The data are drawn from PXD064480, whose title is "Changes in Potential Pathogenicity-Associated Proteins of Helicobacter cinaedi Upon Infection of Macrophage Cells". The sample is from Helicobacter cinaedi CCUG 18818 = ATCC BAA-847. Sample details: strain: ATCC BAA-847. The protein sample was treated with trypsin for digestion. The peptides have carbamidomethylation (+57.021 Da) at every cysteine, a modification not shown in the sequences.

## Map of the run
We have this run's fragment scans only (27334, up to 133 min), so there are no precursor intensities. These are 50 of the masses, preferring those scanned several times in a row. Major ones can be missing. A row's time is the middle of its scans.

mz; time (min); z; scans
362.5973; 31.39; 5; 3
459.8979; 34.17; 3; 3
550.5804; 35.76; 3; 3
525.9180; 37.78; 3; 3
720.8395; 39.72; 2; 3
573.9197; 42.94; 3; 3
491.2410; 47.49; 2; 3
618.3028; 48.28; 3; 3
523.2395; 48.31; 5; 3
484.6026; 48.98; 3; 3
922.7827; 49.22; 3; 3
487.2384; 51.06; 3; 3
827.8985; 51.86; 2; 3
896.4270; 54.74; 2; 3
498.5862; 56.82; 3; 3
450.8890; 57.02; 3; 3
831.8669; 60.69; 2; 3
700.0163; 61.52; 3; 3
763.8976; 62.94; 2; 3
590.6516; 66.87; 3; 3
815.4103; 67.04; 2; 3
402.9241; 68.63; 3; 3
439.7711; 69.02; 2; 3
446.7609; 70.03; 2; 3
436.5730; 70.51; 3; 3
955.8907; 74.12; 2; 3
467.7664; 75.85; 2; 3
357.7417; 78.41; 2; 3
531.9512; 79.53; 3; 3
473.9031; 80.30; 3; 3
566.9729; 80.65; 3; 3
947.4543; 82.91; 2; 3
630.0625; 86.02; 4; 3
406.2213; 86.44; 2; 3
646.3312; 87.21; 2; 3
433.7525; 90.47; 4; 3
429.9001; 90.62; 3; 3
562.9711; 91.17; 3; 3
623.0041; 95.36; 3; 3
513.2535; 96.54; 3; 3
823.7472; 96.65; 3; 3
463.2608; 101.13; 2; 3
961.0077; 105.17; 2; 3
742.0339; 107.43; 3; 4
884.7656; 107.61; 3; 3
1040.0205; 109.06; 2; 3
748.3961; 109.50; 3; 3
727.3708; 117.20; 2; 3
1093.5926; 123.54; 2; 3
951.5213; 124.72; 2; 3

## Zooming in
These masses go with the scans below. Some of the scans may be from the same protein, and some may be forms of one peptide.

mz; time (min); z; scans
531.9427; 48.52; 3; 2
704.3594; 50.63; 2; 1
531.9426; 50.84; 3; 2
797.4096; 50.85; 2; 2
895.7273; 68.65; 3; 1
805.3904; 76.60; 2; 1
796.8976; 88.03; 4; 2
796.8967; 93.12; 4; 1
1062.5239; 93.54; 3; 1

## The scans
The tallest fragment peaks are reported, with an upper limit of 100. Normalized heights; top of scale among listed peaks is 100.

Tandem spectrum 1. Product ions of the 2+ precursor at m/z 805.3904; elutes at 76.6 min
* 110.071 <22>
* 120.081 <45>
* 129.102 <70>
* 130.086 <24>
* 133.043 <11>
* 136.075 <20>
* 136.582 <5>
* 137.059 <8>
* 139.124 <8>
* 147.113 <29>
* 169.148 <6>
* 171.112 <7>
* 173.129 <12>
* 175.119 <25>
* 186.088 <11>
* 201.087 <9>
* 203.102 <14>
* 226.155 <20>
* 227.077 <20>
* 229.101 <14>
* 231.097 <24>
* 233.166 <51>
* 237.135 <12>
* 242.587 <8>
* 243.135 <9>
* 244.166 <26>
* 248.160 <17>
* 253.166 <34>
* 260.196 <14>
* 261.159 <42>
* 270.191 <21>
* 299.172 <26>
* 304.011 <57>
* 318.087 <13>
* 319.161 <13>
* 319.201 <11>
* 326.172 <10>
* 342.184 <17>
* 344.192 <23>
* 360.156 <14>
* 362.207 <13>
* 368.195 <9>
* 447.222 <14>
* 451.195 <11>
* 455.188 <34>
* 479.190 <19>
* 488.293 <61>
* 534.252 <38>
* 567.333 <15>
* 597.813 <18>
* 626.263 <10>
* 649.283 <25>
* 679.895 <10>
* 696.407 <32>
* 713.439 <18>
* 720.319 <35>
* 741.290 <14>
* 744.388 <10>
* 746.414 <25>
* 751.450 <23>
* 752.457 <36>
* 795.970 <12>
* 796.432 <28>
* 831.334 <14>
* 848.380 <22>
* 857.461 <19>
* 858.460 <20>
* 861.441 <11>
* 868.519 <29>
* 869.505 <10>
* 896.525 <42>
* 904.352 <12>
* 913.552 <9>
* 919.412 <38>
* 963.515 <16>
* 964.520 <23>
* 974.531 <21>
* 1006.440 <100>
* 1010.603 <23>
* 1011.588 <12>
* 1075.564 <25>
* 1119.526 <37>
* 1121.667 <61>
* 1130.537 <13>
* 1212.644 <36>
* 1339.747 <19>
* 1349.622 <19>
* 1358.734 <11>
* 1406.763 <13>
Assignments: 147.113 y1 +K, 319.161 y3 +GD, 447.222 y4 +Q, 534.252 y5 +S, 649.283 y6 +D, 720.319 y7 +A, 848.380 y8 +Q, 919.412 y9 +A, 1006.440 y10 +S, 1119.526 y11 +L, 1349.622 y13 +TE, 261.159 b2 +LF, 362.207 b3 +T, 129.102 y1-18, 130.086 y1-17, 344.192 b3-18, 744.388 b7-18, 233.166 a2, 120.081 immonium F
Best match: LFTELSAQADSQGDK
Est. probability: 99%
From: Ferritin-like protein (napA, A0AAI8MLH8)

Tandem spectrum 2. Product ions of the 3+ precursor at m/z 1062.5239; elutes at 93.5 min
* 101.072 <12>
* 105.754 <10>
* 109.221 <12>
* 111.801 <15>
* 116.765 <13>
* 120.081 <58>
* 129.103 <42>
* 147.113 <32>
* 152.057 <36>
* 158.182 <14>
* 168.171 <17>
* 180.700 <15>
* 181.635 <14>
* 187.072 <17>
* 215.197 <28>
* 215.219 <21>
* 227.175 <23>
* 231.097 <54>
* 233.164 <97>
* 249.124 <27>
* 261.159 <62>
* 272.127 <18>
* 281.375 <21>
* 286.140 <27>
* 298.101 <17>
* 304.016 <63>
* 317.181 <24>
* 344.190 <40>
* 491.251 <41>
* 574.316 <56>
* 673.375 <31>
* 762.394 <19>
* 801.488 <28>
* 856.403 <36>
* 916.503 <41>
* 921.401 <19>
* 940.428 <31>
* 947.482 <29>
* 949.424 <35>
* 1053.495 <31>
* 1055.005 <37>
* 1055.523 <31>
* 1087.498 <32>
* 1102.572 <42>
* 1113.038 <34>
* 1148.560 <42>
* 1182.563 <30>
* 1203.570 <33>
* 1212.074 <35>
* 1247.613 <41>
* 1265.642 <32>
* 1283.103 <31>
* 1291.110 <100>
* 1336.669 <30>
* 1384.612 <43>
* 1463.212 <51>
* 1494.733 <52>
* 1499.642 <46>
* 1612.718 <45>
Assignments: 147.113 y1 +K, 574.316 y5, 673.375 y6 +V, 801.488 y7 +K, 916.503 y8 +D, 1102.572 y10 +AD, 1265.642 y11 +Y, 1336.669 y12 +A, 1494.733 y14 +SA, 947.482 y18^2, 1055.523 y20^2 +SQ[Deamidated], 1113.038 y21^2 +D, 1148.560 y22^2 +A, 1463.212 y28^2, 261.159 b2 +LF, 491.251 b4 +TE, 762.394 b7 +LSA, 129.103 y1-18, 1247.613 y11-18, 1203.570 y23-18^2, 1283.103 y25-17^2, 344.190 b3-18, 233.164 a2, 187.072 int AD, 231.097 int TE, 249.124 int FT, 286.140 int VGE, 101.072 immonium Q, 120.081 immonium F
Best match: LFTELSAQADSQ[Deamidated]GDKVSAAYADDKVGELQK
Est. probability: 80%
Next best: LFTELSAQADSQGDKVSAAYADDKVGELQK at M+1 (prob. 15%)
From: Ferritin-like protein (napA, A0AAI8MLH8)

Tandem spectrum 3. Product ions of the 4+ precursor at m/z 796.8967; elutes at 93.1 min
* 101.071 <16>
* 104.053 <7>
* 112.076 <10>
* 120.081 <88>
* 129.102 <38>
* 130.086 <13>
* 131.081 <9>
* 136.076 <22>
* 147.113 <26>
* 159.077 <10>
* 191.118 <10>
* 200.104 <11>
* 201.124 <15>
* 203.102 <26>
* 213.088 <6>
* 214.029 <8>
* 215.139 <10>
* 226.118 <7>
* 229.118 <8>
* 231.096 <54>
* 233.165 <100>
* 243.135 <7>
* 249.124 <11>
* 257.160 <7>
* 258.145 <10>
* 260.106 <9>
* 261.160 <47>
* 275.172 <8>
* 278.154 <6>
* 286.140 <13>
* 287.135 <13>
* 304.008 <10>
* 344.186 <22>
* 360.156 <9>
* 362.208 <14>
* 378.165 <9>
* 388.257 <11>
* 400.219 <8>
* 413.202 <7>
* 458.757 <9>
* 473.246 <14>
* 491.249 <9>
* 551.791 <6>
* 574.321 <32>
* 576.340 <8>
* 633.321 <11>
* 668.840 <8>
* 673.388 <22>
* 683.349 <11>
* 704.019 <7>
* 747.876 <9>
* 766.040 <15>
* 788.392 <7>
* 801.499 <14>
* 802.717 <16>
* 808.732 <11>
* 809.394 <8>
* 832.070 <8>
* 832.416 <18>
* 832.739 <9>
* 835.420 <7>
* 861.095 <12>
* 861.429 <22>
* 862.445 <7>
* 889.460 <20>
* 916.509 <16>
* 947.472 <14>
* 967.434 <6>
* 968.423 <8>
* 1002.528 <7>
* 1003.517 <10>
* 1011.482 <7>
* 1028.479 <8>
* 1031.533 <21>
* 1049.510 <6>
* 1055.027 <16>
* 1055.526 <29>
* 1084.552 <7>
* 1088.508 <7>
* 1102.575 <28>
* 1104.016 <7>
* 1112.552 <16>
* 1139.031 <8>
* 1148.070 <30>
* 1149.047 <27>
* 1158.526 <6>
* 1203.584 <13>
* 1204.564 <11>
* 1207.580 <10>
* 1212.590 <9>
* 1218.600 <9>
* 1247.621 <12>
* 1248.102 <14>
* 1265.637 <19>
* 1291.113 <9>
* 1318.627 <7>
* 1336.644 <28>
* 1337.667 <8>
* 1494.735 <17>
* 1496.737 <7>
Against scan 1, the neutral mass is about 1574.79 Da heavier. Recurring here: that scan's b2, b3 and y1.
Assignments: 147.113 y1 +K, 275.172 y2 +Q, 388.257 y3 +L, 574.321 y5 +GE, 673.388 y6 +V, 916.509 y8 +DK, 458.757 y8^2, 1031.533 y9 +D, 1102.575 y10 +A, 551.791 y10^2, 1265.637 y11 +Y, 633.321 y11^2, 668.840 y12^2 +A, 1494.735 y14 +SA, 747.876 y14^2, 947.472 y18^2, 1055.027 y20^2 +SQ, 1112.552 y21^2 +D, 1148.070 y22^2 +A, 1247.621 y24^2 +AQ, 832.070 y24^3, 1291.113 y25^2 +S, 861.095 y25^3, 261.160 b2 +LF, 362.208 b3 +T, 491.249 b4 +E, 129.102 y1-18, 130.086 y1-17, 257.160 y2-18, 258.145 y2-17, 1084.552 y10-18, 788.392 y15-18^2, 1104.016 y21-17^2, 1203.584 y23-17^2, 473.246 b4-18, 1248.102 b24-17^2, 233.165 a2, 131.081 int SA-28, 159.077 int SA, 200.104 int AQ, 201.124 int LS, 203.102 int TE-28, 213.088 int TE-18, 215.139 int EL-28, 231.096 int TE, 243.135 int EL, 249.124 int FT, 286.140 int VGE, 287.135 int SAQ, 360.156 int FTE-18, 378.165 int FTE, 400.219 int LSAQ, 101.071 immonium Q, 120.081 immonium F, 136.076 immonium Y, 861.429 y25^3 13C, 1055.526 y20^2 13C
Best match: LFTELSAQADSQGDKVSAAYADDKVGELQK
Est. probability: 99%
From: Ferritin-like protein (napA, A0AAI8MLH8)

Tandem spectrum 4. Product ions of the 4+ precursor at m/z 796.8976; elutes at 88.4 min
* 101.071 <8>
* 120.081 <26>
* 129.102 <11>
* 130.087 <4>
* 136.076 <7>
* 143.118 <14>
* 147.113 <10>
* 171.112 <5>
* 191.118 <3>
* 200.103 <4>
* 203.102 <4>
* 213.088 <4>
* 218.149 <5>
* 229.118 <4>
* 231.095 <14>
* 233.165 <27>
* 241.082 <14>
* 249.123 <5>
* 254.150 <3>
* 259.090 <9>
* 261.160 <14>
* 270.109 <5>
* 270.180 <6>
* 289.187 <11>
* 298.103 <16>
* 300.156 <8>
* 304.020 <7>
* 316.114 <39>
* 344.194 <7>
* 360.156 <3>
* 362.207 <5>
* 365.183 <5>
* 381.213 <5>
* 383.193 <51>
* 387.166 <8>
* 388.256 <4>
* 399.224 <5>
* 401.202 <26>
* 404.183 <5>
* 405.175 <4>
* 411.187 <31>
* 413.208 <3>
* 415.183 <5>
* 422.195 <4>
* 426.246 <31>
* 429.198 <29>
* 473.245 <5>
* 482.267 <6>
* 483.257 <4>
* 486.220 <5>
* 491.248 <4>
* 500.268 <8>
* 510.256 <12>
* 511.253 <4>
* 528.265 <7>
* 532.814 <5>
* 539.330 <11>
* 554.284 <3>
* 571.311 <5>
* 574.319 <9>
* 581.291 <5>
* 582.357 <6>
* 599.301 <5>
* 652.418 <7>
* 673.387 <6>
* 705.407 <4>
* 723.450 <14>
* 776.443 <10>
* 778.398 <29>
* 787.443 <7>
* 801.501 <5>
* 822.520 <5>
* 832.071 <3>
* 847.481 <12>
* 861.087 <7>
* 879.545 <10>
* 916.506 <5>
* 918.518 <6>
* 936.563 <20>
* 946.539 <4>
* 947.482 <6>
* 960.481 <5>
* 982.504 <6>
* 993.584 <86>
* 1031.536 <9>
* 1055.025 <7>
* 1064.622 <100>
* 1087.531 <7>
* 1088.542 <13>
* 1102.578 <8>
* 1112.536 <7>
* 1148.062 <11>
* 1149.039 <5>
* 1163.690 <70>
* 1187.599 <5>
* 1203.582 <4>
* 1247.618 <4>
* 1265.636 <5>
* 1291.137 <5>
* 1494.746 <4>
The same precursor as scan 3, but 5 min earlier. The peaks in common include that scan's y18^2, y20^2, y21^2, y22^2, y24^2, y24^3, y25^2 and y25^3.
Assignments: 147.113 y1 +K, 388.256 y3 +LQ, 574.319 y5 +GE, 673.387 y6 +V, 916.506 y8 +DK, 1031.536 y9 +D, 1102.578 y10 +A, 1265.636 y11 +Y, 1494.746 y14 +SAA, 947.482 y18^2, 1055.025 y20^2 +SQ, 1112.536 y21^2 +D, 1148.062 y22^2 +A, 1247.618 y24^2 +AQ, 832.071 y24^3, 1291.137 y25^2 +S, 861.087 y25^3, 261.160 b2 +LF, 362.207 b3 +T, 491.248 b4 +E, 960.481 b19^2, 129.102 y1-18, 130.087 y1-17, 500.268 y4-17, 1203.582 y23-17^2, 344.194 b3-18, 473.245 b4-18, 233.165 a2, 101.071 immonium Q, 120.081 immonium F, 136.076 immonium Y
Best match: LFTELSAQADSQGDKVSAAYADDKVGELQK
Est. probability: 99%
From: Ferritin-like protein (napA, A0AAI8MLH8)

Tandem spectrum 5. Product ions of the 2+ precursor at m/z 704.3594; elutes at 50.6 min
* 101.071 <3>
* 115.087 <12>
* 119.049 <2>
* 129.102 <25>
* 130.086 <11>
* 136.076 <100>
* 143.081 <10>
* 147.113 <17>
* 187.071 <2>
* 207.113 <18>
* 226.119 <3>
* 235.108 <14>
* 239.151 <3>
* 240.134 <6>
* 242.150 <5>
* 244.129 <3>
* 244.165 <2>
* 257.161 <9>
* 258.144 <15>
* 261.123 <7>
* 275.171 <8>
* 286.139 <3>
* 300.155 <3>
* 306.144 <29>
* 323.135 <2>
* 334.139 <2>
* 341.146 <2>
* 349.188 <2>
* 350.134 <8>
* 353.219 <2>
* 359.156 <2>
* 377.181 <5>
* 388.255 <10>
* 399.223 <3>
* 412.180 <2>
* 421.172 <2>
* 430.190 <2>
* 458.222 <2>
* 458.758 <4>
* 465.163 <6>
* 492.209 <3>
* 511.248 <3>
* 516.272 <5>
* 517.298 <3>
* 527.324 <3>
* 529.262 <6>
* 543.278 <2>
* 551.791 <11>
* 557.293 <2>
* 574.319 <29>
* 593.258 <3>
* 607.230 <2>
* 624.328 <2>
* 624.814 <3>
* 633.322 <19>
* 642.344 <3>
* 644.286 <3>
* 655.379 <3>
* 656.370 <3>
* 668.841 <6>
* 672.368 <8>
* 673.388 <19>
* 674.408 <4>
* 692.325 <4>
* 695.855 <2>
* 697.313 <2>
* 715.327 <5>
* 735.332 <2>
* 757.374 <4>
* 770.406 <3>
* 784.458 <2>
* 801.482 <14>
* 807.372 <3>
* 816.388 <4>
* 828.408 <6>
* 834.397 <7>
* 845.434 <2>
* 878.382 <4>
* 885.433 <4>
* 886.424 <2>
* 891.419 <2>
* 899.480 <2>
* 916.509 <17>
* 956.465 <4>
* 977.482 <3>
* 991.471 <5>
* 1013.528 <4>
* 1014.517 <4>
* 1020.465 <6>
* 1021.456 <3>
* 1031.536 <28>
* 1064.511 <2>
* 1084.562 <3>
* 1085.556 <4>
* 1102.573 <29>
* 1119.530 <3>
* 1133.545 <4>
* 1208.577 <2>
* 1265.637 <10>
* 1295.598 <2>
Compared with scan 3, the neutral mass is about 1776.85 Da lighter. Shared peaks include that scan's y8, y8^2, y9, y10, y10^2, y11, y11^2 and y12^2.
Assignments: 147.113 y1 +K, 275.171 y2 +Q, 388.255 y3 +L, 517.298 y4 +E, 574.319 y5 +G, 673.388 y6 +V, 801.482 y7 +K, 916.509 y8 +D, 458.758 y8^2, 1031.536 y9 +D, 516.272 y9^2, 1102.573 y10 +A, 551.791 y10^2, 1265.637 y11 +Y, 633.322 y11^2, 668.841 y12^2 +A, 143.081 b2 +AA, 306.144 b3 +Y, 377.181 b4 +A, 492.209 b5 +D, 607.230 b6 +D, 735.332 b7 +K, 834.397 b8 +V, 891.419 b9 +G, 1020.465 b10 +E, 1133.545 b11 +L, 129.102 y1-18, 130.086 y1-17, 257.161 y2-18, 258.144 y2-17, 557.293 y5-17, 655.379 y6-18, 784.458 y7-17, 899.480 y8-17, 1013.528 y9-18, 1014.517 y9-17, 1084.562 y10-18, 1085.556 y10-17, 543.278 y10-17^2, 624.814 y11-17^2, 816.388 b8-18, 115.087 a2, 349.188 a4, 187.071 int AD, 207.113 int AY-28, 235.108 int AY, 242.150 int LQ, 244.129 int DK, 286.139 int VGE, 300.155 int GEL, 350.134 int YAD, 359.156 int DDK, 399.223 int VGEL, 421.172 int AYAD, 430.190 int ADDK, 458.222 int DDKV, 465.163 int YADD, 101.071 immonium Q, 136.076 immonium Y
Best match: AAYADDKVGELQK
Est. probability: 99%
From: Ferritin-like protein (napA, A0AAI8MLH8)

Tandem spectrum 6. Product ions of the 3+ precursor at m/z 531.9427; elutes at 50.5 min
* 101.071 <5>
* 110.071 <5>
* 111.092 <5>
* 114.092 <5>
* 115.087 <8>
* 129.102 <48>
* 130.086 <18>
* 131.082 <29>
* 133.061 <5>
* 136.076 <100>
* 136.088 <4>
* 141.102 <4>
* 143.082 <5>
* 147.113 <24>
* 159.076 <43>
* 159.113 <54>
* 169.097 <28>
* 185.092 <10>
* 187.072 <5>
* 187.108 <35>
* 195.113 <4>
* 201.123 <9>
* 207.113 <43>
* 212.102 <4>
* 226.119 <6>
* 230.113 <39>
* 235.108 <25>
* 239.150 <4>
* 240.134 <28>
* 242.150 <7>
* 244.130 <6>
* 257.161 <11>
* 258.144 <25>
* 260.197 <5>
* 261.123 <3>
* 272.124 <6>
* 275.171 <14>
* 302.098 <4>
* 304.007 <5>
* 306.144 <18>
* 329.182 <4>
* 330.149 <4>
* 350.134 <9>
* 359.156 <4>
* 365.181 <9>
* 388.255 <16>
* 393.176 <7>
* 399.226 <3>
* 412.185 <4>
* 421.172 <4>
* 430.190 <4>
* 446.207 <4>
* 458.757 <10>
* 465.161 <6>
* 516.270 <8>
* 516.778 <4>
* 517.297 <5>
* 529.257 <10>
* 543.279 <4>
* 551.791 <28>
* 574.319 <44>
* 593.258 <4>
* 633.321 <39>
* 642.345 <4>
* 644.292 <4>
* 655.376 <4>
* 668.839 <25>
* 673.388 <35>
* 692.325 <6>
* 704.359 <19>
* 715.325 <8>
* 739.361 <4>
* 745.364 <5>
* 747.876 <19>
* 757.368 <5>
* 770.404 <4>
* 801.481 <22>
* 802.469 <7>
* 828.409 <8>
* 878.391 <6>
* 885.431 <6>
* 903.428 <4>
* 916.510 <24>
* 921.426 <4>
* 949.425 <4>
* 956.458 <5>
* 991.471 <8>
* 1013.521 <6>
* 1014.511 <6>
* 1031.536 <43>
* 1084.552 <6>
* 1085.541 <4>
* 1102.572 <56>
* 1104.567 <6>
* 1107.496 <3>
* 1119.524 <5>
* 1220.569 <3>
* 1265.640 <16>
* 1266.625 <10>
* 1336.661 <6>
Against scan 5, this peptide measures about 186.10 Da heavier. The peaks in common include scan 5's y8^2, y9, y9^2, y10, y10^2, y11, y11^2 and y12^2. Moved by the same mass: scan 5's b2 to 329.182 (b4 here), b7 to 921.426 (b9 here).
Assignments: 147.113 y1 +K, 275.171 y2 +Q, 388.255 y3 +L, 517.297 y4 +E, 574.319 y5 +G, 673.388 y6 +V, 801.481 y7 +K, 916.510 y8 +D, 458.757 y8^2, 1031.536 y9 +D, 516.270 y9^2, 1102.572 y10 +A, 551.791 y10^2, 1265.640 y11 +Y, 633.321 y11^2, 1336.661 y12 +A, 668.839 y12^2, 704.359 y13^2 +A, 747.876 y14^2 +S, 187.108 b2 +VS, 258.144 b3 +A, 329.182 b4 +A, 921.426 b9, 129.102 y1-18, 130.086 y1-17, 257.161 y2-18, 655.376 y6-18, 1013.521 y9-18, 1014.511 y9-17, 1084.552 y10-18, 1085.541 y10-17, 543.279 y10-17^2, 739.361 y14-17^2, 169.097 b2-18, 240.134 b3-18, 903.428 b9-18, 159.113 a2, 115.087 int AA-28, 131.082 int SA-28, 143.082 int AA, 159.076 int SA, 187.072 int AD, 207.113 int AY-28, 212.102 int SAA-18, 230.113 int SAA, 235.108 int AY, 242.150 int LQ, 244.130 int DK, 302.098 int ADD, 306.144 int AAY, 350.134 int YAD, 359.156 int DDK, 393.176 int SAAY, 399.226 int VGEL, 421.172 int AYAD, 430.190 int ADDK, 465.161 int YADD, 101.071 immonium Q, 136.076 immonium Y
Best match: VSAAYADDKVGELQK
Est. probability: 99%
From: Ferritin-like protein (napA, A0AAI8MLH8)

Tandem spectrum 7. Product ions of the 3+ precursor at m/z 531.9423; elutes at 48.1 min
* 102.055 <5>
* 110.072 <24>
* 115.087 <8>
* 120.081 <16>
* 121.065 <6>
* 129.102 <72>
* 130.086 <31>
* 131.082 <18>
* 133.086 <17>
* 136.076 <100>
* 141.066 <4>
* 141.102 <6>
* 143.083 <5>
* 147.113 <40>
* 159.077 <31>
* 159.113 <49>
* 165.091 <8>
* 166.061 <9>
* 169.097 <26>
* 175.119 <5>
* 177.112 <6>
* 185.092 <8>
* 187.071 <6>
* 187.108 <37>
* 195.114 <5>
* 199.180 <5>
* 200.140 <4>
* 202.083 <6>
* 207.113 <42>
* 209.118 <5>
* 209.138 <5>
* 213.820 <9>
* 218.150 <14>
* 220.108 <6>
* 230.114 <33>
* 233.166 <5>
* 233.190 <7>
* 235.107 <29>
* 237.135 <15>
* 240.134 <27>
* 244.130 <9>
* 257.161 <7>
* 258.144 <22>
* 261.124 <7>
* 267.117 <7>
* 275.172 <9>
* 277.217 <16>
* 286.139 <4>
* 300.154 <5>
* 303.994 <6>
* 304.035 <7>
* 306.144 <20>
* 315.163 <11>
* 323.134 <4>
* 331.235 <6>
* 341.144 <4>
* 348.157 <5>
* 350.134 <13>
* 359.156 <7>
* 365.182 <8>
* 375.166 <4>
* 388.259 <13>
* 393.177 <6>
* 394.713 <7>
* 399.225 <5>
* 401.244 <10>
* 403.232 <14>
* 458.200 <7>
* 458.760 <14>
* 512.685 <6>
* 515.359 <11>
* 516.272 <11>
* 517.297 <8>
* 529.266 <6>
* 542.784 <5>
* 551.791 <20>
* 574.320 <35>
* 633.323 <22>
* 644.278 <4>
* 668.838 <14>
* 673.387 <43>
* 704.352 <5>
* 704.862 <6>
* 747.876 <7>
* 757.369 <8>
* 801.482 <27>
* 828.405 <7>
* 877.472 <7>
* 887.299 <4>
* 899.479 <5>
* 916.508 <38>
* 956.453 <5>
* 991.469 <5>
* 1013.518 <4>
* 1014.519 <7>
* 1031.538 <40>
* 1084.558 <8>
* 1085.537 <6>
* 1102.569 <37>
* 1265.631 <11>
The same precursor as scan 6, but 2 min earlier. Recurring here: that scan's y9^2, y10, y10^2, y11, y11^2, y12^2, y13^2 and y14^2.
Assignments: 147.113 y1 +K, 275.172 y2 +Q, 388.259 y3 +L, 517.297 y4 +E, 574.320 y5 +G, 673.387 y6 +V, 801.482 y7 +K, 401.244 y7^2, 916.508 y8 +D, 458.760 y8^2, 1031.538 y9 +D, 516.272 y9^2, 1102.569 y10 +A, 551.791 y10^2, 1265.631 y11 +Y, 633.323 y11^2, 668.838 y12^2 +A, 704.352 y13^2 +A, 747.876 y14^2 +S, 187.108 b2 +VS, 258.144 b3 +A, 129.102 y1-18, 130.086 y1-17, 257.161 y2-18, 899.479 y8-17, 1013.518 y9-18, 1014.519 y9-17, 1084.558 y10-18, 1085.537 y10-17, 542.784 y10-18^2, 169.097 b2-18, 240.134 b3-18, 159.113 a2, 115.087 int AA-28, 131.082 int SA-28, 141.066 int SA-18, 143.083 int AA, 159.077 int SA, 187.071 int AD, 207.113 int AY-28, 230.114 int SAA, 235.107 int AY, 244.130 int DK, 286.139 int VGE, 300.154 int GEL, 306.144 int AAY, 350.134 int YAD, 359.156 int DDK, 393.177 int SAAY, 399.225 int VGEL, 102.055 immonium E, 136.076 immonium Y
Best match: VSAAYADDKVGELQK
Est. probability: 99%
From: Ferritin-like protein (napA, A0AAI8MLH8)

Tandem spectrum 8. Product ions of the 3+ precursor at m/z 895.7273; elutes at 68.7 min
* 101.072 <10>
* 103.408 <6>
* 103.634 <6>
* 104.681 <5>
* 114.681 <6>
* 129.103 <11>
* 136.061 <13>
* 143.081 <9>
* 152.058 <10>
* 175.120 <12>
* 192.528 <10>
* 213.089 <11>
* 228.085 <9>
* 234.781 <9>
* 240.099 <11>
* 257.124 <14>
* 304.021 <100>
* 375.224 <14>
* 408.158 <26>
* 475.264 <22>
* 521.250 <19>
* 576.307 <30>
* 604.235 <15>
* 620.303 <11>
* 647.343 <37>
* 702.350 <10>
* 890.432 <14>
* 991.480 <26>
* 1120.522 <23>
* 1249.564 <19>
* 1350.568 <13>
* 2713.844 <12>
Assignments: none made
Best match: unidentified

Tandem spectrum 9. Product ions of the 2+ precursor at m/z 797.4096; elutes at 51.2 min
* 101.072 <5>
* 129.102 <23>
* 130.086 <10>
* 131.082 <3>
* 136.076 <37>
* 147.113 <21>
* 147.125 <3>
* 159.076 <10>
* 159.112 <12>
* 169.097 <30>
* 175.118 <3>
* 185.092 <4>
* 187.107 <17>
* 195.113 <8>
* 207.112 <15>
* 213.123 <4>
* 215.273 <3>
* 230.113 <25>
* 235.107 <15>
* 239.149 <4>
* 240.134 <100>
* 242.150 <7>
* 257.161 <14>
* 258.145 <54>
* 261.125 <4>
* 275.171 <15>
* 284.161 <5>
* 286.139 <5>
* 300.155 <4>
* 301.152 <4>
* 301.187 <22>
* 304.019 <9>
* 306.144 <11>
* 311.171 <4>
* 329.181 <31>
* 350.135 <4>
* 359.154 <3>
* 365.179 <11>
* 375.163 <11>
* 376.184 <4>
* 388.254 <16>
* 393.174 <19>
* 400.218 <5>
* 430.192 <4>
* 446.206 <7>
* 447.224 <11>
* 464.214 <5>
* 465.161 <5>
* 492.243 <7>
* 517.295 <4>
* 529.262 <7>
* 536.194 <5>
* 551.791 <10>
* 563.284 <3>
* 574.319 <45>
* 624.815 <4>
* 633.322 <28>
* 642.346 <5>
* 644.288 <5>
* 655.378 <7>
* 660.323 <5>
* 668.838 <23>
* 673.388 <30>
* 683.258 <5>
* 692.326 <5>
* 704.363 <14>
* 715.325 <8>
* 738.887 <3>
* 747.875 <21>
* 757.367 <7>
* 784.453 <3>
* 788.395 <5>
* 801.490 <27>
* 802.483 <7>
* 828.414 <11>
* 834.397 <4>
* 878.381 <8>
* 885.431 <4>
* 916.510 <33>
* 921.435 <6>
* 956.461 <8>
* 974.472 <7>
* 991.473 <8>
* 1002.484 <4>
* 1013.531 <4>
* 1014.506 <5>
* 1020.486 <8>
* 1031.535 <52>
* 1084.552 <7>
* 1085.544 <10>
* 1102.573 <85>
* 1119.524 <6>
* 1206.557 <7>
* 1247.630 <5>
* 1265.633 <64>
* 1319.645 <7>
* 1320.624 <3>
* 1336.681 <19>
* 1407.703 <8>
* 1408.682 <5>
Same neutral mass as scan 7, in a different charge state, but 3 min later. The peaks in common include scan 7's y9, y10, y10^2, y11, y11^2, y12^2, y13^2 and y14^2.
Assignments: 147.113 y1 +K, 275.171 y2 +Q, 388.254 y3 +L, 517.295 y4 +E, 574.319 y5 +G, 673.388 y6 +V, 801.490 y7 +K, 916.510 y8 +D, 1031.535 y9 +D, 1102.573 y10 +A, 551.791 y10^2, 1265.633 y11 +Y, 633.322 y11^2, 1336.681 y12 +A, 668.838 y12^2, 1407.703 y13 +A, 704.363 y13^2, 747.875 y14^2 +S, 187.107 b2 +VS, 258.145 b3 +A, 329.181 b4 +A, 492.243 b5 +Y, 563.284 b6 +A, 921.435 b9 +DDK, 1206.557 b12 +VGE, 1319.645 b13 +L, 660.323 b13^2, 129.102 y1-18, 130.086 y1-17, 257.161 y2-18, 655.378 y6-18, 784.453 y7-17, 1013.531 y9-18, 1014.506 y9-17, 1084.552 y10-18, 1085.544 y10-17, 1247.630 y11-18, 624.815 y11-17^2, 169.097 b2-18, 240.134 b3-18, 311.171 b4-18, 1002.484 b10-18, 159.112 a2, 301.187 a4, 788.395 precursor-18^2, 131.082 int SA-28, 159.076 int SA, 207.112 int AY-28, 230.113 int SAA, 235.107 int AY, 242.150 int LQ, 286.139 int VGE, 300.155 int GEL, 306.144 int AAY, 350.135 int YAD, 359.154 int DDK, 393.174 int SAAY, 400.218 int DKVG, 430.192 int ADDK, 465.161 int YADD, 101.072 immonium Q, 136.076 immonium Y
Best match: VSAAYADDKVGELQK
Est. probability: 99%
From: Ferritin-like protein (napA, A0AAI8MLH8)

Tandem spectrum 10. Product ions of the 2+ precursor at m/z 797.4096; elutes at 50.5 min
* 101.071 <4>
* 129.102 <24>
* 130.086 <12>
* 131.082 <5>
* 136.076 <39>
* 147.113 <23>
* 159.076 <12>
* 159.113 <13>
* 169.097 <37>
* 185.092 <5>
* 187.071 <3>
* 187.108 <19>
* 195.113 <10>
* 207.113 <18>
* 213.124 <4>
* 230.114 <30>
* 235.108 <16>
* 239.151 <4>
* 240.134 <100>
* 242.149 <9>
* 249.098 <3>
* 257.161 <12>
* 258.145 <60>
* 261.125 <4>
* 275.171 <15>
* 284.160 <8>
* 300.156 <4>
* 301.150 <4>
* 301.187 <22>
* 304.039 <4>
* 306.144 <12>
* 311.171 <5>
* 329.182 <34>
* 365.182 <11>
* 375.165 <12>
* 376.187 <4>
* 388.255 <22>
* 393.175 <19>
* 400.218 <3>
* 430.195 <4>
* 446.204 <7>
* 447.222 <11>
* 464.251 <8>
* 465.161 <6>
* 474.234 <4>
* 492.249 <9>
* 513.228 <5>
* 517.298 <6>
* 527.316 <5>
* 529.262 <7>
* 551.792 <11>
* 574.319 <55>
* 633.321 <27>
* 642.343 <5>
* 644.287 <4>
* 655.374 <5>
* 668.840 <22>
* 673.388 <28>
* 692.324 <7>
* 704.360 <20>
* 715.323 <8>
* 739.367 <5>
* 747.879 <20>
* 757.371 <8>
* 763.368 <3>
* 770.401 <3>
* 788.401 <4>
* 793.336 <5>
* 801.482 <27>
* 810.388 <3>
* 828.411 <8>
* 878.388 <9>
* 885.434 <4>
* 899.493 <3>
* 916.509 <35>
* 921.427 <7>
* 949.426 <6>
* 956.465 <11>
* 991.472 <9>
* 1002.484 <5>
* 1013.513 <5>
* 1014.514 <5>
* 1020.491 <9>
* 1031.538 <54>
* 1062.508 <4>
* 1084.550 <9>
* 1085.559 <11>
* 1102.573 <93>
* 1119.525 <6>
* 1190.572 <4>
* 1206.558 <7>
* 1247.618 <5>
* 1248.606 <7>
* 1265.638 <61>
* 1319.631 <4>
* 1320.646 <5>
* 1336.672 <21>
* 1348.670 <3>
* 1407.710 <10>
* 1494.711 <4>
The same precursor as scan 9. Shared peaks include scan 9's y10^2, y11, y11^2, y12, y12^2, y13, y13^2 and y14^2.
Assignments: 147.113 y1 +K, 275.171 y2 +Q, 388.255 y3 +L, 517.298 y4 +E, 574.319 y5 +G, 673.388 y6 +V, 801.482 y7 +K, 916.509 y8 +D, 1031.538 y9 +D, 1102.573 y10 +A, 551.792 y10^2, 1265.638 y11 +Y, 633.321 y11^2, 1336.672 y12 +A, 668.840 y12^2, 1407.710 y13 +A, 704.360 y13^2, 747.879 y14^2 +S, 187.108 b2 +VS, 258.145 b3 +A, 329.182 b4 +A, 492.249 b5 +Y, 793.336 b8 +ADD, 921.427 b9 +K, 1020.491 b10 +V, 1206.558 b12 +GE, 129.102 y1-18, 130.086 y1-17, 257.161 y2-18, 655.374 y6-18, 1014.514 y9-17, 1247.618 y11-18, 1248.606 y11-17, 739.367 y14-17^2, 169.097 b2-18, 240.134 b3-18, 311.171 b4-18, 474.234 b5-18, 1002.484 b10-18, 159.113 a2, 301.187 a4, 464.251 a5, 788.401 precursor-18^2, 131.082 int SA-28, 159.076 int SA, 187.071 int AD, 207.113 int AY-28, 230.114 int SAA, 235.108 int AY, 242.149 int LQ, 300.156 int GEL, 306.144 int AAY, 393.175 int SAAY, 400.218 int DKVG, 430.195 int ADDK, 465.161 int YADD, 101.071 immonium Q, 136.076 immonium Y
Best match: VSAAYADDKVGELQK
Est. probability: 99%
From: Ferritin-like protein (napA, A0AAI8MLH8)

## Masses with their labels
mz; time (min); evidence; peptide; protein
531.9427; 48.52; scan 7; VSAAYADDKVGELQK; napA
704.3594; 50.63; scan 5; AAYADDKVGELQK; napA
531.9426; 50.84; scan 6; VSAAYADDKVGELQK; napA
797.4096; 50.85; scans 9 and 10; VSAAYADDKVGELQK; napA
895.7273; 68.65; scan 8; unlabelled; -
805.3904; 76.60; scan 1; LFTELSAQADSQGDK; napA
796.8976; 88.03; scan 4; LFTELSAQADSQGDKVSAAYADDKVGELQK; napA
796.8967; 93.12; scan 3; LFTELSAQADSQGDKVSAAYADDKVGELQK; napA
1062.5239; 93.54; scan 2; LFTELSAQADSQ[Deamidated]GDKVSAAYADDKVGELQK (uncertain); napA

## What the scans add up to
- Scans 1, 2, 3, 4, 5, 6, 7, 9 and 10: 4 peptides of Ferritin-like protein (napA, A0AAI8MLH8). These scans cover residues 106-135 of its 145 residues.